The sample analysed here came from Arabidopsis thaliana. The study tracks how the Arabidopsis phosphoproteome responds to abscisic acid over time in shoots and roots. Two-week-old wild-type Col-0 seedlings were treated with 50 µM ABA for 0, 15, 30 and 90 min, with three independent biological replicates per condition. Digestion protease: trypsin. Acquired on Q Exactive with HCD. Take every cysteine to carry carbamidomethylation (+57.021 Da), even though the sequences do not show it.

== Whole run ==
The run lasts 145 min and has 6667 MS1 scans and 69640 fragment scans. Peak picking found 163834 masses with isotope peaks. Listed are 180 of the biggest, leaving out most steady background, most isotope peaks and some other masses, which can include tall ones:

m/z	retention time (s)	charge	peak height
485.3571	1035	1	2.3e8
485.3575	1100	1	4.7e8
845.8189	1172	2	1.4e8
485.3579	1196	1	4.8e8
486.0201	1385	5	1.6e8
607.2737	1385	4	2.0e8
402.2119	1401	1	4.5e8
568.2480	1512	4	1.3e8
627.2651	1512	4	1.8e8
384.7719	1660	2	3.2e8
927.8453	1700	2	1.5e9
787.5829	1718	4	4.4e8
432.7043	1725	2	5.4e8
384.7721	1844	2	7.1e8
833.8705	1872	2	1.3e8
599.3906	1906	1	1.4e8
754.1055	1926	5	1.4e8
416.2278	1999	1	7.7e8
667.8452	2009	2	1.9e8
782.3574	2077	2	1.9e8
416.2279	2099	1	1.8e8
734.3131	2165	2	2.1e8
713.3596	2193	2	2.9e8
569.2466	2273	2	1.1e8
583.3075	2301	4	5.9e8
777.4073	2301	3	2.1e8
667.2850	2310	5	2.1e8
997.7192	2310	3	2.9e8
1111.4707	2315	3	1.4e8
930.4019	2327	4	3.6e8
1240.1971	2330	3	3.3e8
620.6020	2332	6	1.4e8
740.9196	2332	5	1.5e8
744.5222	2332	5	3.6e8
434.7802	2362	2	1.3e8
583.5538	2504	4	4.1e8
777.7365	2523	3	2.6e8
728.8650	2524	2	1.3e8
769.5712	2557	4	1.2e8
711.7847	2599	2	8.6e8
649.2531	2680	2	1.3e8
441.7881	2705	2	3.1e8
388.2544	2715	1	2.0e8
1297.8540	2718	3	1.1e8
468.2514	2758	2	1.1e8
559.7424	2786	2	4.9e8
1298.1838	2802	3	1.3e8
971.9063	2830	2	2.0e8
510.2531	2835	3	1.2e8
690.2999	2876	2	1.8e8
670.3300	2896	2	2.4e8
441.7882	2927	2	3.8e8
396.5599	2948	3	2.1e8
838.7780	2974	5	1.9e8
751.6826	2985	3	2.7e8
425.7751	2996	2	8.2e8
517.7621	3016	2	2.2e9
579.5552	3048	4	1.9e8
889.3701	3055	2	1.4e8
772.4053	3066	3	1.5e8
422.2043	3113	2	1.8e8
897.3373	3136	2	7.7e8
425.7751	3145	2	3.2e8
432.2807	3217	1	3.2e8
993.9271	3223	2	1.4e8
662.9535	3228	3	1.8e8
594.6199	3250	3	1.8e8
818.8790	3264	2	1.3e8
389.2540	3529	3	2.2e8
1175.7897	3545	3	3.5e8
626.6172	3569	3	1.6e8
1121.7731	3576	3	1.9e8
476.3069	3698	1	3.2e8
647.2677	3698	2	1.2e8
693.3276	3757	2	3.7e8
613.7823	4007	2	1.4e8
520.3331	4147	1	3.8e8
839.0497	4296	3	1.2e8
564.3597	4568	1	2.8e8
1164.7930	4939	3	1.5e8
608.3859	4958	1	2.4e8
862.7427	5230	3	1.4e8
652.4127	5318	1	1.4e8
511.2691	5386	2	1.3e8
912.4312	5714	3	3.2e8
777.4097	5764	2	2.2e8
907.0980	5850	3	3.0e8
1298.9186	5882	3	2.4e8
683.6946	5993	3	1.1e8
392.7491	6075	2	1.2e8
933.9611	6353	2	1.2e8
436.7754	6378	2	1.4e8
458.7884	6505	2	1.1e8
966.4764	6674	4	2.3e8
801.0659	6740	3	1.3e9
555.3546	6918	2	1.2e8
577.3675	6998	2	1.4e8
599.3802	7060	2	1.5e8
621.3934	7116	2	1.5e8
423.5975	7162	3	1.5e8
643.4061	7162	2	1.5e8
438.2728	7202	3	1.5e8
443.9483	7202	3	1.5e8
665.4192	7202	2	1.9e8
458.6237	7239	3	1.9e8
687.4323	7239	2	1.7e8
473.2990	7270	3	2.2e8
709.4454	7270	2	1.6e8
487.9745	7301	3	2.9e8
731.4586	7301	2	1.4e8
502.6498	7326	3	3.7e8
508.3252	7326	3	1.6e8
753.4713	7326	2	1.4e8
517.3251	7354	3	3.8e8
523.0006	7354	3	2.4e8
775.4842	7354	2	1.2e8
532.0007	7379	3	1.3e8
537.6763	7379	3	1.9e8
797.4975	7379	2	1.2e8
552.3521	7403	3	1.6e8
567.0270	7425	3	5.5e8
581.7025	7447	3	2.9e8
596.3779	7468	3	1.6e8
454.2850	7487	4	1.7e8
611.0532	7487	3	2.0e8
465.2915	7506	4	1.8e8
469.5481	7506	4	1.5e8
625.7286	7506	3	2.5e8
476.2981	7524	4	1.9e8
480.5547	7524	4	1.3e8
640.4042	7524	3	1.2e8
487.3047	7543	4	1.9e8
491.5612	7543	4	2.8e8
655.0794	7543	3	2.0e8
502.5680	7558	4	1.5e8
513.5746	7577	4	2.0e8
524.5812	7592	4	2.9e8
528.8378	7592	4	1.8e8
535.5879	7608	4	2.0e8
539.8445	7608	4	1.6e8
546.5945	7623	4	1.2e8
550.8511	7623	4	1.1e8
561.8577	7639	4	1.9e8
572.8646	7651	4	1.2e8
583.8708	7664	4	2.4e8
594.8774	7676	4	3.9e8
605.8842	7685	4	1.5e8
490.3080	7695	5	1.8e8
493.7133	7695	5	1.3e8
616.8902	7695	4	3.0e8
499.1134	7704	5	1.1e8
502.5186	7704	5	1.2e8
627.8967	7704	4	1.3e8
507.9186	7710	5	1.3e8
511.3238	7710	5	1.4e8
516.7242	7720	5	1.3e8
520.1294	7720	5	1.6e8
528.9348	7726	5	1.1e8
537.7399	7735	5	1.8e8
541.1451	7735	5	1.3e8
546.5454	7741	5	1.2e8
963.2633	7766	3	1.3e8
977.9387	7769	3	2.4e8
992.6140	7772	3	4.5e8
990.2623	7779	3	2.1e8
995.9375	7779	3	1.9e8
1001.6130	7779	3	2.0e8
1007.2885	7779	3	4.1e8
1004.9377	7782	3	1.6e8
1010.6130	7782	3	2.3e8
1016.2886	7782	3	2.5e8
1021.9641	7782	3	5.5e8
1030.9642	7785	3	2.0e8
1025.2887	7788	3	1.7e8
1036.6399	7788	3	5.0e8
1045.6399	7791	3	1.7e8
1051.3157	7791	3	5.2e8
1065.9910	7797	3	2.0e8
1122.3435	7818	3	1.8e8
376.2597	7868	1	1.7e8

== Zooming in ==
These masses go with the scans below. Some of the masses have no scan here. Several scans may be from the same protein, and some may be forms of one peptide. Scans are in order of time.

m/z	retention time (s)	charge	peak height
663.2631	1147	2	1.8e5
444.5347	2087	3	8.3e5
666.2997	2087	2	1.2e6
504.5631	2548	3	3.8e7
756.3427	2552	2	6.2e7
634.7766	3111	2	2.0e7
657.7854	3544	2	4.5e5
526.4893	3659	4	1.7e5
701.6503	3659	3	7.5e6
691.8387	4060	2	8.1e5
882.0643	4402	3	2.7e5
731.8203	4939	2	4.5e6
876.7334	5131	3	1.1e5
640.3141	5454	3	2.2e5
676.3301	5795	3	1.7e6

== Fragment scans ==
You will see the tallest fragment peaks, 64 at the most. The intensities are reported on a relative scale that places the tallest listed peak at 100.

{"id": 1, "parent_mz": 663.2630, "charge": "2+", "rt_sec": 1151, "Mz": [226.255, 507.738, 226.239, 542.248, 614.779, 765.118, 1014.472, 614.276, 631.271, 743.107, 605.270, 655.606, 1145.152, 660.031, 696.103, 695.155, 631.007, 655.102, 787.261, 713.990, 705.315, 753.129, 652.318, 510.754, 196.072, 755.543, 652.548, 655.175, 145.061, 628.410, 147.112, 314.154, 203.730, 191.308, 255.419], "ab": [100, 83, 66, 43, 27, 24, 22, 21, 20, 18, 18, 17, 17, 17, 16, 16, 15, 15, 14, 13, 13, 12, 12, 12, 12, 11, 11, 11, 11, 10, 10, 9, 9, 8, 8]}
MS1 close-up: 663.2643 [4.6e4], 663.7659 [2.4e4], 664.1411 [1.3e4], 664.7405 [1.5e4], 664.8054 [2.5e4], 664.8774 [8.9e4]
Match: unidentified

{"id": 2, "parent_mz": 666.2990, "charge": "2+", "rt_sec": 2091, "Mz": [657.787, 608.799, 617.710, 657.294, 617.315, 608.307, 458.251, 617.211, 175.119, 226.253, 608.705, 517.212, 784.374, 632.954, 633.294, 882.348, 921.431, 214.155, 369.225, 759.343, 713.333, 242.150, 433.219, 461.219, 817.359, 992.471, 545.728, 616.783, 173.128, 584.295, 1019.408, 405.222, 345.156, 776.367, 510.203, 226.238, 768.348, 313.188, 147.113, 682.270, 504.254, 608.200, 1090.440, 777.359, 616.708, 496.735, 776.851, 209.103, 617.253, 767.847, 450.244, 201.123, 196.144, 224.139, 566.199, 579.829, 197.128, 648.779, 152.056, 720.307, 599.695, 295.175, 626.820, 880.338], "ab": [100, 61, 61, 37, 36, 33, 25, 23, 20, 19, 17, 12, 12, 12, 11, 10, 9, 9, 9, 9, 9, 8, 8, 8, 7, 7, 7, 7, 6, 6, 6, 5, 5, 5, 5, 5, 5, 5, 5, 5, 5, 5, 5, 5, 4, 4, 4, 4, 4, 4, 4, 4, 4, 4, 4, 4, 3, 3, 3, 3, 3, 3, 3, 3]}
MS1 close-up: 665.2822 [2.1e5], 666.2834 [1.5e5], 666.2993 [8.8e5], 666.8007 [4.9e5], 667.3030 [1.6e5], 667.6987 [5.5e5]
Match: QLAHAEGS[Phospho]PWR
Reliability: secure, 99%
Protein: OCEL domain-containing protein (Q9LU30)
Peak identities: parent-NH3(2+) 657.787, parent-H2O(2+) 657.294, parent-H3PO4(2+) 617.315, y3 458.251, y1 175.119, y7-H3PO4 784.374, b6-NH3 633.294, y7 882.348, y8-H3PO4 921.431, a2 214.155, y6-H3PO4 713.333, b2 242.150, b4-NH3 433.219, y8-H3PO4(2+) 461.219, y9-H3PO4 992.471, y9(2+) 545.728, y5-H3PO4 584.295, y8 1019.408, b8-H3PO4 776.367, y8(2+) 510.203, b3 313.188, y5 682.270, b5-NH3 504.254, y9 1090.440, y9-H3PO4(2+) 496.735, int. AH 209.103, b4 450.244, b2-H2O 224.139, b3-H2O 295.175

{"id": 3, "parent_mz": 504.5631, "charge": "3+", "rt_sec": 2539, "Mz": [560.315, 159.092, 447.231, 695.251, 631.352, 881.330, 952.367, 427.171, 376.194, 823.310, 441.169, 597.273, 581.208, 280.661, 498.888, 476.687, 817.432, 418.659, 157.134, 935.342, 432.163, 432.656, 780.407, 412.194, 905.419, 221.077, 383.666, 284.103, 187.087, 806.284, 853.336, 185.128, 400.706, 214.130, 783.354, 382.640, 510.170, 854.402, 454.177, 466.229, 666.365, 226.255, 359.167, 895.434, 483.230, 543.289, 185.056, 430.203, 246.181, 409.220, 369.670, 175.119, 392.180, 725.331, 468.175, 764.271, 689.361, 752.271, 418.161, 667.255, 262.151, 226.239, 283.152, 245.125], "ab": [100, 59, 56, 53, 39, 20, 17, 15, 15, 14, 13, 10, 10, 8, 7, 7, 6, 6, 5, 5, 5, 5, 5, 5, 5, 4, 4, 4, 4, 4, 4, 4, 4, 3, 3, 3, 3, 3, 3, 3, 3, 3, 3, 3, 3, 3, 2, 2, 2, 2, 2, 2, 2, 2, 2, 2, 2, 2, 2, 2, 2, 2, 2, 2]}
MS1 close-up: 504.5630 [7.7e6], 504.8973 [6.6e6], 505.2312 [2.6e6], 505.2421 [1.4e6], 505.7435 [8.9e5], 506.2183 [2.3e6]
Match: RGS[Phospho]EANWALANSR
Reliability: secure, 99%
Protein: AT3g15450/MJK13_11 (MJK13.11, Q9LE80)
Peak identities: y5 560.315, imm(W) 159.092, y4 447.231, b6 695.251, y6 631.352, b7 881.330, b8 952.367, y3 376.194, b7(2+) 441.169, b6-H3PO4 597.273, b5 581.208, y5(2+) 280.661, parent-NH3(3+) 498.888, b8(2+) 476.687, y7 817.432, int. AL-CO 157.134, b8-NH3 935.342, b7-H2O(2+) 432.163, b7-NH3(2+) 432.656, b4-H3PO4 412.194, a7 853.336, int. AL 185.128, y7-NH3(2+) 400.706, b2 214.130, b7-H3PO4 783.354, b4 510.170, y3-NH3 359.167, b5-H3PO4 483.230, y5-NH3 543.289, y4-NH3 430.203, y7(2+) 409.220, y1 175.119, b7-H3PO4(2+) 392.180, b8-NH3(2+) 468.175, a6 667.255, y2 262.151, b3-H3PO4 283.152, y2-NH3 245.125

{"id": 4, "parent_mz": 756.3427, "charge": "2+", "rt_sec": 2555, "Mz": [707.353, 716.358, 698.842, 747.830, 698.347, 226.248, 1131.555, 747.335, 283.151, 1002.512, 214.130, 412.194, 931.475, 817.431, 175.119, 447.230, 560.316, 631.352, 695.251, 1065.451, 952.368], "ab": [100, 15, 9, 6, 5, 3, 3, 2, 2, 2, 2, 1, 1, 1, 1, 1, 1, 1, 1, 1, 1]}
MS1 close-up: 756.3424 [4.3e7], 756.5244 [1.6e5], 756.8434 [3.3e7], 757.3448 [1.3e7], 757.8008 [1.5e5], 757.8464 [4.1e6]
Same neutral mass as scan 3, at another charge and at about the same time. The peaks in common include that scan's b2, b6, b8, y1, y4, y5, y6 and y7.
Match: RGS[Phospho]EANWALANSR
Reliability: secure, 99%
Protein: AT3g15450/MJK13_11 (MJK13.11, Q9LE80)
Peak identities: parent-H3PO4(2+) 707.353, parent-NH3(2+) 747.830, y10 1131.555, parent-H2O(2+) 747.335, b3-H3PO4 283.151, y9 1002.512, b2 214.130, b4-H3PO4 412.194, y8 931.475, y7 817.431, y1 175.119, y4 447.230, y5 560.316, y6 631.352, b6 695.251, b9 1065.451, b8 952.368

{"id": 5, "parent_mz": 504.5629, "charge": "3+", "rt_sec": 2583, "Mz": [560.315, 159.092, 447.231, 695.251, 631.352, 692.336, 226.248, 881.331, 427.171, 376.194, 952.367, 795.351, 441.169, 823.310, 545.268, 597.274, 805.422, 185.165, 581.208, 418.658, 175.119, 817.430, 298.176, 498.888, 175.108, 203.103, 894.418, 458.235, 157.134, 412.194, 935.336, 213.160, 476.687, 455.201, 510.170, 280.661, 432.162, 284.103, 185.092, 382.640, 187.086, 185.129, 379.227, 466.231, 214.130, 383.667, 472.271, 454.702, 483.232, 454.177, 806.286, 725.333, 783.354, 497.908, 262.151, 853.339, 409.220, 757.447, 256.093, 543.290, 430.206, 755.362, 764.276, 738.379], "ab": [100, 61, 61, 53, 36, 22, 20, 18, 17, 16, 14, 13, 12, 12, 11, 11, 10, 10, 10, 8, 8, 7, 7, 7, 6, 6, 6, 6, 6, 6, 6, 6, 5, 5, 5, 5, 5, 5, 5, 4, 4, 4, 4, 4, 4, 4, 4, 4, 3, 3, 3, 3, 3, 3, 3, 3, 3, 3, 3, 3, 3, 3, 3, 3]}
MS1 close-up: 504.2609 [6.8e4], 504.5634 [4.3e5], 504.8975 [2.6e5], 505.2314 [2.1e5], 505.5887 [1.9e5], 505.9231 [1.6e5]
The same precursor as scan 3. Recurring here: scan 3's y2, y3, y4, y5, y5(2+), y6, y7 and y7(2+).
Match: RGS[Phospho]EANWALANSR
Reliability: secure, 99%
Protein: AT3g15450/MJK13_11 (MJK13.11, Q9LE80)
Peak identities: y5 560.315, imm(W) 159.092, y4 447.231, b6 695.251, y6 631.352, b7 881.331, y3 376.194, b8 952.367, b7(2+) 441.169, b6-H3PO4 597.274, b5 581.208, y1 175.119, y7 817.430, parent-NH3(3+) 498.888, int. AL-CO 157.134, b4-H3PO4 412.194, b8-NH3 935.336, b8(2+) 476.687, b4 510.170, y5(2+) 280.661, b7-H2O(2+) 432.162, int. AL 185.129, b2 214.130, b5-H3PO4 483.232, b7-H3PO4 783.354, y2 262.151, a7 853.339, y7(2+) 409.220, y5-NH3 543.290, y4-NH3 430.206

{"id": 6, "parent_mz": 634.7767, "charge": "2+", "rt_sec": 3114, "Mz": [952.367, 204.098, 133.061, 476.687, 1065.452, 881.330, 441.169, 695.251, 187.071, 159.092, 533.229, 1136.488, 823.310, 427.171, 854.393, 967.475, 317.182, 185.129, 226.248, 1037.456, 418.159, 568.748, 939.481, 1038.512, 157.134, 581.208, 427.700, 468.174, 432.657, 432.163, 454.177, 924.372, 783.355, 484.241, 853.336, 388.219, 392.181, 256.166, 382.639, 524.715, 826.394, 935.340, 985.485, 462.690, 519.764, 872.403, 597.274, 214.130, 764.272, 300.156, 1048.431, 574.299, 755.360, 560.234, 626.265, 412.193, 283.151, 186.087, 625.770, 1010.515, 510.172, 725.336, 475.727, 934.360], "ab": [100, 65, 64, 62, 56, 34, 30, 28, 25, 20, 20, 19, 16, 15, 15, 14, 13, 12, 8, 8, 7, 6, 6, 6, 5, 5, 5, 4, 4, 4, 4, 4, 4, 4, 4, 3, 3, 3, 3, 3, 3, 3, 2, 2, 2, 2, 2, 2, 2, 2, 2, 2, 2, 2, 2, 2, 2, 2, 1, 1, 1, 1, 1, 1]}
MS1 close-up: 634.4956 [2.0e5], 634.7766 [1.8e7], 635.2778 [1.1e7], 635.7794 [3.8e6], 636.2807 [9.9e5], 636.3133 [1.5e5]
Relative to scan 5, the neutral mass is about 243.13 Da lighter. Shared peaks include scan 5's b2, b4, b5, b6, b7, b7(2+), b8 and b8(2+). Shifted by that mass: scan 5's y3 to 133.061 (y1 here), y4 to 204.098 (y2 here), y5 to 317.182 (y3 here), y6 to 388.219 (y4 here), y7 to 574.299 (y5 here).
Match: RGS[Phospho]EANWALAN
Reliability: secure, 99%
Protein: AT3g15450/MJK13_11 (MJK13.11, Q9LE80)
Peak identities: b8 952.367, y2 204.098, y1 133.061, b8(2+) 476.687, b9 1065.452, b7 881.330, b7(2+) 441.169, b6 695.251, y2-NH3 187.071, imm(W) 159.092, b9(2+) 533.229, b10 1136.488, b8-H3PO4 854.393, b9-H3PO4 967.475, y3 317.182, int. AL 185.129, a9 1037.456, b10(2+) 568.748, b10-H3PO4 1038.512, int. AL-CO 157.134, b5 581.208, b8-H3PO4(2+) 427.700, b8-NH3(2+) 468.174, b7-NH3(2+) 432.657, b7-H2O(2+) 432.163, a8 924.372, b7-H3PO4 783.355, b9-H3PO4(2+) 484.241, a7 853.336, y4 388.219, b7-H3PO4(2+) 392.181, int. ALA 256.166, b9-NH3(2+) 524.715, b8-NH3 935.340, b10-H3PO4(2+) 519.764, b6-H3PO4 597.274, b2 214.130, y3-NH3 300.156, b9-NH3 1048.431, y5 574.299, b10-NH3(2+) 560.234, parent-NH3(2+) 626.265, b4-H3PO4 412.193, b3-H3PO4 283.151, y2-H2O 186.087, parent-H2O(2+) 625.770, b4 510.172, b8-H2O 934.360

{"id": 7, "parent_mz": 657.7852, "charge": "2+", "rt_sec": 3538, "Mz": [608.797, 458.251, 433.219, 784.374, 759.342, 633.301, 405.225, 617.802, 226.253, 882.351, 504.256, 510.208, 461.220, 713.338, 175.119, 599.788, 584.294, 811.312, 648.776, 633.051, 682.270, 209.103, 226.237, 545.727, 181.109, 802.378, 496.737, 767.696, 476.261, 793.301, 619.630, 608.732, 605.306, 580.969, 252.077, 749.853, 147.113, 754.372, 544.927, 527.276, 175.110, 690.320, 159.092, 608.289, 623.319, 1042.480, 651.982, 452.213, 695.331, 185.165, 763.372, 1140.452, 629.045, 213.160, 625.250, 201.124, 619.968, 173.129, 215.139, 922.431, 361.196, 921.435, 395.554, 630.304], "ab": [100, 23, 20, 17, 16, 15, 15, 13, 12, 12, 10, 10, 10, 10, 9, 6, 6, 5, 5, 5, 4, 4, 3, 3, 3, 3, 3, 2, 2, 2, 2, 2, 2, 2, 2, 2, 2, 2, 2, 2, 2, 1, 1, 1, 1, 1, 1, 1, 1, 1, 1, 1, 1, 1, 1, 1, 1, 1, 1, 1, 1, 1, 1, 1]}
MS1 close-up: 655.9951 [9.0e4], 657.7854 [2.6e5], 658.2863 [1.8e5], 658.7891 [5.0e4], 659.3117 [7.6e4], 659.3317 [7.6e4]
Compared with scan 2, this peptide measures about 17.03 Da lighter. Shared peaks include that scan's y1, y3, y5, y7, y8(2+) and y9(2+). Moved by the same mass: that scan's b4 to 433.219.
Match: [Gln->pyro-Glu]-QLAHAEGS[Phospho]PWR
Reliability: secure, 99%
Protein: OCEL domain-containing protein (Q9LU30)
Peak identities: parent-H3PO4(2+) 608.797, y3 458.251, b4 433.219, y7-H3PO4 784.374, b8-H3PO4 759.342, b6 633.301, a4 405.225, y7 882.351, b5 504.256, y8(2+) 510.208, y8-H3PO4(2+) 461.220, y6-H3PO4 713.338, y1 175.119, y5-H3PO4 584.294, y6 811.312, parent-H2O(2+) 648.776, y5 682.270, int. AH 209.103, y9(2+) 545.727, int. AH-CO 181.109, y9-H3PO4(2+) 496.737, a5 476.261, y6-H2O 793.301, a6 605.306, y4-H3PO4 527.276, b7 690.320, imm(W) 159.092, b10-H3PO4 1042.480, b10 1140.452, y4 625.250, y8-H3PO4 M+1 922.431, y2 361.196, y8-H3PO4 921.435

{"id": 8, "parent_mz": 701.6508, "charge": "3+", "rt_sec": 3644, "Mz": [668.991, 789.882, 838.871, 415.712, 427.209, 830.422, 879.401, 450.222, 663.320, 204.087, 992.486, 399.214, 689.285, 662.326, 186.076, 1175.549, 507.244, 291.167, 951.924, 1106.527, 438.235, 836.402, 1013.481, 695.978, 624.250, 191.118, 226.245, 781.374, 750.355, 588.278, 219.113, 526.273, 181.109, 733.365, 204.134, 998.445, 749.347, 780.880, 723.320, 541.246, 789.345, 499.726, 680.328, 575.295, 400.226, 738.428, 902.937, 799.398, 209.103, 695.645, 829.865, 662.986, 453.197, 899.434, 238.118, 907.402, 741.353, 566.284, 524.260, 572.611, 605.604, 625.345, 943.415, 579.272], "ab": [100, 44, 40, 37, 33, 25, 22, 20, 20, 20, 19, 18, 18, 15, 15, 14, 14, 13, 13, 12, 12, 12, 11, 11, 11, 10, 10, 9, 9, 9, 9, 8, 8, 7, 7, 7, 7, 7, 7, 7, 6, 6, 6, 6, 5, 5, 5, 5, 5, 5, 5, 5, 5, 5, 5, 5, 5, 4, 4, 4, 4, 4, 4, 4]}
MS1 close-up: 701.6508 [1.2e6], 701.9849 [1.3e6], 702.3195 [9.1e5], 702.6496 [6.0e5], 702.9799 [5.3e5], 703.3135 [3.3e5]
Match: AFAHPPEELNS[Phospho]PASHFSGK
Reliability: secure, 99%
Protein: AT3g15450/MJK13_11 (MJK13.11, Q9LE80)
Peak identities: parent-H3PO4(3+) 668.991, y15-H3PO4(2+) 789.882, y15(2+) 838.871, y8(2+) 415.712, b4 427.209, y8 830.422, b8 879.401, y9-H3PO4(2+) 450.222, b9 992.486, a4 399.214, y6 662.326, b11-H3PO4 1175.549, y10-H3PO4(2+) 507.244, y3 291.167, b10 1106.527, y4 438.235, y10-H3PO4 1013.481, parent-NH3(3+) 695.978, a2 191.118, b7 750.355, b11-H3PO4(2+) 588.278, b2 219.113, int. AH-CO 181.109, y7 733.365, y2 204.134, int. PPEELN 680.328, y5 575.295, int. AH 209.103, parent-H2O(3+) 695.645, y15-H2O(2+) 829.865, int. PPEE 453.197, y9-H3PO4 899.434, y16(2+) 907.402, y14-H3PO4(2+) 741.353, int. PPEEL 566.284, b5 524.260

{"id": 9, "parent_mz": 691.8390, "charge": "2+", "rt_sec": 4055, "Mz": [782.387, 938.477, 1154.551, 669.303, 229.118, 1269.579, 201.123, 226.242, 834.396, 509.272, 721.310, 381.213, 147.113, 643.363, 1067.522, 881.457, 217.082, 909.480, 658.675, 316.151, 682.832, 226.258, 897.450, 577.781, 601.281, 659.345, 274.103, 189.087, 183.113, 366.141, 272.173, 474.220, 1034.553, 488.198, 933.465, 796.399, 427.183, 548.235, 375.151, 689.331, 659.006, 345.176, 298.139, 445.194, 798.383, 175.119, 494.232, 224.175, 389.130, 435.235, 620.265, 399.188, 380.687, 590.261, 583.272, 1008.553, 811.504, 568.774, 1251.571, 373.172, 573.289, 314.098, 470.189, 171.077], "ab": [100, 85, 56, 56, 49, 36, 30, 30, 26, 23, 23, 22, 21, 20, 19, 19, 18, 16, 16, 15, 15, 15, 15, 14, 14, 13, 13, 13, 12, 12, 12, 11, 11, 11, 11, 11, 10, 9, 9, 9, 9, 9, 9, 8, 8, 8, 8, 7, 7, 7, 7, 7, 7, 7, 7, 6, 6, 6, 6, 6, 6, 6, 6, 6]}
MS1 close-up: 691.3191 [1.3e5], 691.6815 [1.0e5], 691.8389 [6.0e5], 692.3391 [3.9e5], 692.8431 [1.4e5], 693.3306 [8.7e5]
Match: IDSEGVLCGASFK
Reliability: secure, 99%
Protein: AT3g15450/MJK13_11 (MJK13.11, Q9LE80)
Peak identities: y7 782.387, y9 938.477, y11 1154.551, y6 669.303, b2 229.118, y12 1269.579, a2 201.123, y5 509.272, y3 381.213, y1 147.113, y10 1067.522, y8 881.457, int. SE 217.082, b3 316.151, parent-H2O(2+) 682.832, y11(2+) 577.781, b6 601.281, int. SEG 274.103, int. SE-CO 189.087, b4-H2O 427.183, b3-H2O 298.139, b4 445.194, int. DSEG 389.130, b6-H2O 583.272, y11-H2O(2+) 568.774, y12-H2O 1251.571, int. SEGV 373.172, a6 573.289
Apparently also in the isolation window: M[Oxidation]VASGQVASTGAVVM[Oxidation]NYVQK, 3+, precursor 691.35. Ions: b6 590.261, b7 689.331, y6 798.383, y7 897.450

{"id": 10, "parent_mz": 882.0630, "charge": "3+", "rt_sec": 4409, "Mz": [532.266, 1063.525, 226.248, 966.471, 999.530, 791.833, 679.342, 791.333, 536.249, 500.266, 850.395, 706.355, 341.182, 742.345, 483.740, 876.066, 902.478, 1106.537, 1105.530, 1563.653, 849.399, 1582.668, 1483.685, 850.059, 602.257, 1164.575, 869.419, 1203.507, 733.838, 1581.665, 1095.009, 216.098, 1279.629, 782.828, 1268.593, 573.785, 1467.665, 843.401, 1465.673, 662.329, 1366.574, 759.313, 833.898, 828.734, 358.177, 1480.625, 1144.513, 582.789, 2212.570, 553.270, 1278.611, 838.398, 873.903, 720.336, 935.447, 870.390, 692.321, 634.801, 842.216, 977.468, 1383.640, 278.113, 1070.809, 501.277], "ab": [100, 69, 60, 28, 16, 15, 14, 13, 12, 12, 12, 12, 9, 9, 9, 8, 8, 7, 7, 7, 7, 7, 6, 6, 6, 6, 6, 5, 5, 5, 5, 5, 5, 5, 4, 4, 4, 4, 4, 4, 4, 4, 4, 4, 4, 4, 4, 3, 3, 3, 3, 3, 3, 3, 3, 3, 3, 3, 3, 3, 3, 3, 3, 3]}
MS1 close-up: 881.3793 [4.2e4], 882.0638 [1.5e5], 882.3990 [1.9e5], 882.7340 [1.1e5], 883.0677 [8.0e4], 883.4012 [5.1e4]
Match: LSAS[Phospho]PGPSPSNQYNTPPYGIGNM[Oxidation]AK
Reliability: uncertain, 60%
Other possibilities: LSASPGPS[Phospho]PSNQYNTPPYGIGNM[Oxidation]AK (outside chance, 20%); LS[Phospho]ASPGPSPSNQYNTPPYGIGNM[Oxidation]AK (outside chance, 10%)
Protein: OCEL domain-containing protein (Q9LU30)
Peak identities under the best match: y10(2+) 532.266, y10 1063.525, y9 966.471, y10-CH4SO 999.530, b8-H3PO4 679.342, y5 536.249, y10-CH4SO(2+) 500.266, y7 706.355, b4-H3PO4 341.182, y9(2+) 483.740, parent-H2O(3+) 876.066, y9-CH4SO 902.478, b12-H3PO4 M+1 1106.537, b12-H3PO4 1105.530, b15-H2O 1563.653, parent-H3PO4(3+) 849.399, b15 M+1 1582.668, b15-H3PO4 1483.685, y11 1164.575, y8 869.419, b12 1203.507, b15 1581.665, y21-NH3(2+) 1095.009, int. NT 216.098, b13-H3PO4 1268.593, y11-H2O(2+) 573.785, b13 1366.574, b8-H2O 759.313, int. PPY 358.177, b14 1480.625, y11(2+) 582.789, y12 1278.611, b11-H3PO4 977.468, int. YN 278.113

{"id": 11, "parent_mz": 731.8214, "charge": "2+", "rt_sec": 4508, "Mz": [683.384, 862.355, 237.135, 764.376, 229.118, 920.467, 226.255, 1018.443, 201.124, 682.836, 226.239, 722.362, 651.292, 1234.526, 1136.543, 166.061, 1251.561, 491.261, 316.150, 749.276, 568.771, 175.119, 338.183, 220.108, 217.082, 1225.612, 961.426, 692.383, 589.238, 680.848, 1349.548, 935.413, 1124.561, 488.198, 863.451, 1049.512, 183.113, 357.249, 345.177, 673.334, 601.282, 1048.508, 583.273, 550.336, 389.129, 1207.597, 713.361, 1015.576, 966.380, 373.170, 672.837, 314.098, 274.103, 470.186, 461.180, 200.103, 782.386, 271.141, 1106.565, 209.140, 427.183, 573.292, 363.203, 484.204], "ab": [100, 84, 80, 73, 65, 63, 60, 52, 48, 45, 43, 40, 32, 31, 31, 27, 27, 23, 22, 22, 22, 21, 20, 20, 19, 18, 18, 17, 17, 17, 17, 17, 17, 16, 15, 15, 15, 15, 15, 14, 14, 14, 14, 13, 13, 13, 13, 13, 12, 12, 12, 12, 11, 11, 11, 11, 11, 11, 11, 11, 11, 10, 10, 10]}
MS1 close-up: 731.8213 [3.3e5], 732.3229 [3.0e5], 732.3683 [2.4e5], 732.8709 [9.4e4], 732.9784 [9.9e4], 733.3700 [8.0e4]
Relative to scan 9, the neutral mass is about 79.96 Da heavier. Shared peaks include that scan's b2, b3 and b6. Moved by the same mass: that scan's y3 to 461.180, y5 to 589.238, y6 to 749.276, y7 to 862.355, y8 to 961.426.
Match: IDSEGVLCGAS[Phospho]FK
Reliability: secure, 99%
Protein: AT3g15450/MJK13_11 (MJK13.11, Q9LE80)
Peak identities: y7 862.355, y7-H3PO4 764.376, b2 229.118, y9-H3PO4 920.467, y9 1018.443, a2 201.124, parent-H3PO4(2+) 682.836, y6-H3PO4 651.292, y11 1234.526, y11-H3PO4 1136.543, y12-H3PO4 1251.561, y5-H3PO4 491.261, b3 316.150, y6 749.276, y11-H3PO4(2+) 568.771, int. SE 217.082, y8 961.426, y5 589.238, y12 1349.548, y8-H3PO4 863.451, y10-H3PO4 1049.512, b6 601.282, b6-H2O 583.273, int. DSEG 389.129, int. SEGV 373.170, int. SEG 274.103, y3 461.180, b4-H2O 427.183, a6 573.292, y3-H3PO4 363.203, b5-H2O 484.204

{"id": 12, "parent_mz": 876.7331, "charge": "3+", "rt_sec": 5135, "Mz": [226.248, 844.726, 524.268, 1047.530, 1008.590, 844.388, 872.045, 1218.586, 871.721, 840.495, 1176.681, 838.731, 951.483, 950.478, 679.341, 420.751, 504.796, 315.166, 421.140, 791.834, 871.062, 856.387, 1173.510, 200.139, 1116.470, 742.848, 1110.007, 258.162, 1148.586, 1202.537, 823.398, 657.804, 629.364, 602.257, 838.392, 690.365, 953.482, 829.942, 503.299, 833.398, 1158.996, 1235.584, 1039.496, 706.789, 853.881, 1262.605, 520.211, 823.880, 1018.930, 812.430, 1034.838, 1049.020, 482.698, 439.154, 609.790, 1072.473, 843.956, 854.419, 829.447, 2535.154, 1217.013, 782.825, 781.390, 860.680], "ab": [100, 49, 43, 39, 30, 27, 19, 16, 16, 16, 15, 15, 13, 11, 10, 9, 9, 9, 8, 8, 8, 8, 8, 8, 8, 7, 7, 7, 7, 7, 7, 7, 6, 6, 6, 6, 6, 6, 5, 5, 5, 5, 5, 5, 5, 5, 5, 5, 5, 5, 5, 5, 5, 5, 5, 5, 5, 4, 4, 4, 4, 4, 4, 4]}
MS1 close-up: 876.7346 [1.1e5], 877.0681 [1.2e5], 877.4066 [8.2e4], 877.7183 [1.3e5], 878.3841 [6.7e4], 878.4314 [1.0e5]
Match: LSAS[Phospho]PGPSPSNQYNTPPYGIGNMAK
Reliability: uncertain, 50%
Other possibilities: LS[Phospho]ASPGPSPSNQYNTPPYGIGNMAK (outside chance, 25%); LSASPGPS[Phospho]PSNQYNTPPYGIGNMAK (outside chance, 10%)
Protein: OCEL domain-containing protein (Q9LU30)
Peak identities under the best match: y10(2+) 524.268, y10 1047.530, y9 950.478, b8-H3PO4 679.341, b4-H2O 421.140, parent-NH3(3+) 871.062, y2-H2O 200.139, y11 1148.586, y7 690.365, y12 1262.605, b4 439.154

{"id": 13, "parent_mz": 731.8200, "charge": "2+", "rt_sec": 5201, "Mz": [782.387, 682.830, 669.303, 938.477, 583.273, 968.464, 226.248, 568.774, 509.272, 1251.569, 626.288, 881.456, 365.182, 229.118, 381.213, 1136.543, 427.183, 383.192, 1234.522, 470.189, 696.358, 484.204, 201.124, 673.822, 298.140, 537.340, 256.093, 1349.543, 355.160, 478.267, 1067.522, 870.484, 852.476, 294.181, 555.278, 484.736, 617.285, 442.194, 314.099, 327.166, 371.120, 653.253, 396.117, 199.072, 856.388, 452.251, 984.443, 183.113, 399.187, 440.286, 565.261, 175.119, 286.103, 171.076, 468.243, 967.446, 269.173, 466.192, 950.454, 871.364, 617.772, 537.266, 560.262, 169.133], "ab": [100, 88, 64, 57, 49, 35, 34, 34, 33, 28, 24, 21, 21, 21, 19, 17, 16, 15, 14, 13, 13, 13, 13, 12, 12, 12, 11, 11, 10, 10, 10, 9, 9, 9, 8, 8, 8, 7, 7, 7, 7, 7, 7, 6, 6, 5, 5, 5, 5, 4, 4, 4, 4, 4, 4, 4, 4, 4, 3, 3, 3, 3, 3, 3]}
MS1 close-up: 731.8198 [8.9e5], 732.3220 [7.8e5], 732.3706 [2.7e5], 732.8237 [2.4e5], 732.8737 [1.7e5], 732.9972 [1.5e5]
Same precursor as scan 11, but 12 min later. A modification may sit on another residue here, which would move the fragments between the two sites. The peaks in common include scan 11's b2, y11 and y12.
Match: IDS[Phospho]EGVLCGASFK
Reliability: secure, 99%
Protein: AT3g15450/MJK13_11 (MJK13.11, Q9LE80)
Peak identities: y7 782.387, parent-H3PO4(2+) 682.830, y6 669.303, y9 938.477, b6-H3PO4 583.273, y11-H3PO4(2+) 568.774, y5 509.272, y12-H3PO4 1251.569, y12-H3PO4(2+) 626.288, y8 881.456, b2 229.118, y3 381.213, y11-H3PO4 1136.543, b4-H3PO4 427.183, y11 1234.522, b7-H3PO4 696.358, b5-H3PO4 484.204, a2 201.124, b3-H3PO4 298.140, y12 1349.543, y10 1067.522, y2 294.181, b3 396.117, b8-H3PO4 856.388, y4 452.251, b10-H3PO4 984.443

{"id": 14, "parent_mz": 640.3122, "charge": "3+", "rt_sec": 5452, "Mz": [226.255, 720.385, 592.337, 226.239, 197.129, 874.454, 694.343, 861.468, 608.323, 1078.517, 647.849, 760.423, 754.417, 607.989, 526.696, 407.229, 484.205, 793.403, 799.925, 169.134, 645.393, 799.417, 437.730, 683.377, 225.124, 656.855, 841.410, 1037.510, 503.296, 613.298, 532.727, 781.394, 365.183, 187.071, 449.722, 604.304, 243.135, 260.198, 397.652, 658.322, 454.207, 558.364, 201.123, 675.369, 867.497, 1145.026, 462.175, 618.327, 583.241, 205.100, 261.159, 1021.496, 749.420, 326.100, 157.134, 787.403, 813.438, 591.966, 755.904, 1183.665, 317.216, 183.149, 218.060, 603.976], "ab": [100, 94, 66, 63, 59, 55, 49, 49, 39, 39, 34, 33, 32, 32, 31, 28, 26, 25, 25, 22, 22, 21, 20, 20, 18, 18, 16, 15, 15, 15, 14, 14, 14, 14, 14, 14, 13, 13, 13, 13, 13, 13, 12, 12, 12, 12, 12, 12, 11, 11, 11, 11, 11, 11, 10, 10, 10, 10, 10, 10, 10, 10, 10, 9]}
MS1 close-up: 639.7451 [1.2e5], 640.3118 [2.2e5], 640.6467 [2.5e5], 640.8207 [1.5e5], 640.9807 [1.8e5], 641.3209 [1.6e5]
Match: none found

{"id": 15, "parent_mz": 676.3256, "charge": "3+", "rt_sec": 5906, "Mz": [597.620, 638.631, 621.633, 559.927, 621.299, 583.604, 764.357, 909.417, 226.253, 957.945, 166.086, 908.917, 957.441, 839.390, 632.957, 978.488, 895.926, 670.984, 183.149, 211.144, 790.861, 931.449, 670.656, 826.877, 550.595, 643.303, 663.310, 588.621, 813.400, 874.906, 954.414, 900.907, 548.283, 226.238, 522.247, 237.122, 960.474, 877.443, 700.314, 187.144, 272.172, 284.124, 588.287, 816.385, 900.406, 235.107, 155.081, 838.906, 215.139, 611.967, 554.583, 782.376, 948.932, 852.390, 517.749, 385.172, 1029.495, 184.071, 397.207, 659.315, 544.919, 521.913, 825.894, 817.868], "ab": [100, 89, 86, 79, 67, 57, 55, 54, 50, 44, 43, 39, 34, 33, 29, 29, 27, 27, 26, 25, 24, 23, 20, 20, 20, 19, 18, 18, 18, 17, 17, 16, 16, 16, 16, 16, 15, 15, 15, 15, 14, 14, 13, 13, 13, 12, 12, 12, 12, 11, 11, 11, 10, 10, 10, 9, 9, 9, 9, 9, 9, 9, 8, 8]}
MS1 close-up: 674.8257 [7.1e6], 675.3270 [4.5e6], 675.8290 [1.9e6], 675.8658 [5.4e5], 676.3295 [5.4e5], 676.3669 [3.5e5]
Match: LPGETLSDFLSHHQNNAF
Reliability: probable, 95%
Protein: AT3g15450/MJK13_11 (MJK13.11, Q9LE80)
Peak identities: y17(3+) 638.631, y16(2+) M+1 909.417, y17(2+) M+1 957.945, y1 166.086, y16(2+) 908.917, y17(2+) 957.441, b16(2+) 895.926, a2 183.149, b2 211.144, b17(2+) 931.449, parent-NH3(3+) 670.656, b8 813.400, y8 954.414, y16-NH3(2+) M+1 900.907, y2 237.122, b9 960.474, int. PGE 284.124, y16-NH3(2+) 900.406, b15(2+) 838.906, y17-NH3(2+) 948.932, int. PGET 385.172, b4 397.207

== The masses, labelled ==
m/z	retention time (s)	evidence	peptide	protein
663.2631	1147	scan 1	not assigned	-
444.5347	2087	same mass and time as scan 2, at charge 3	QLAHAEGS[Phospho]PWR	OCEL domain-containing protein (Q9LU30)
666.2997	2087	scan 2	QLAHAEGS[Phospho]PWR	OCEL domain-containing protein (Q9LU30)
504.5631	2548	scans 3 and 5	RGS[Phospho]EANWALANSR	MJK13.11
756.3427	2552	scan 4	RGS[Phospho]EANWALANSR	MJK13.11
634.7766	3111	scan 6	RGS[Phospho]EANWALAN	MJK13.11
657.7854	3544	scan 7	[Gln->pyro-Glu]-QLAHAEGS[Phospho]PWR	OCEL domain-containing protein (Q9LU30)
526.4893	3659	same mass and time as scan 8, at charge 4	AFAHPPEELNS[Phospho]PASHFSGK	MJK13.11
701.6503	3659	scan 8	AFAHPPEELNS[Phospho]PASHFSGK	MJK13.11
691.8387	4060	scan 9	IDSEGVLCGASFK	MJK13.11
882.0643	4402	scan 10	LSAS[Phospho]PGPSPSNQYNTPPYGIGNM[Oxidation]AK (site uncertain)	OCEL domain-containing protein (Q9LU30)
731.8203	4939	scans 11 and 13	IDS[Phospho]EGVLCGASFK	MJK13.11
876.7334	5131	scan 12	LSAS[Phospho]PGPSPSNQYNTPPYGIGNMAK (site uncertain)	OCEL domain-containing protein (Q9LU30)
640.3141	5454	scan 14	not assigned	-
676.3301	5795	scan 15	LPGETLSDFLSHHQNNAF	MJK13.11

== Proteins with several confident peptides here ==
- Scans 2, 7, 10 and 12: 2 peptides of OCEL domain-containing protein (Q9LU30). These scans cover residues 316-326 and 369-393 of its 1261 residues.
- Scans 3, 4, 5, 6, 8, 9, 11, 13 and 15: 5 peptides of AT3g15450/MJK13_11 (MJK13.11, Q9LE80). These scans cover residues 8-26, 30-47, 216-228 and 241-253 of its 253 residues.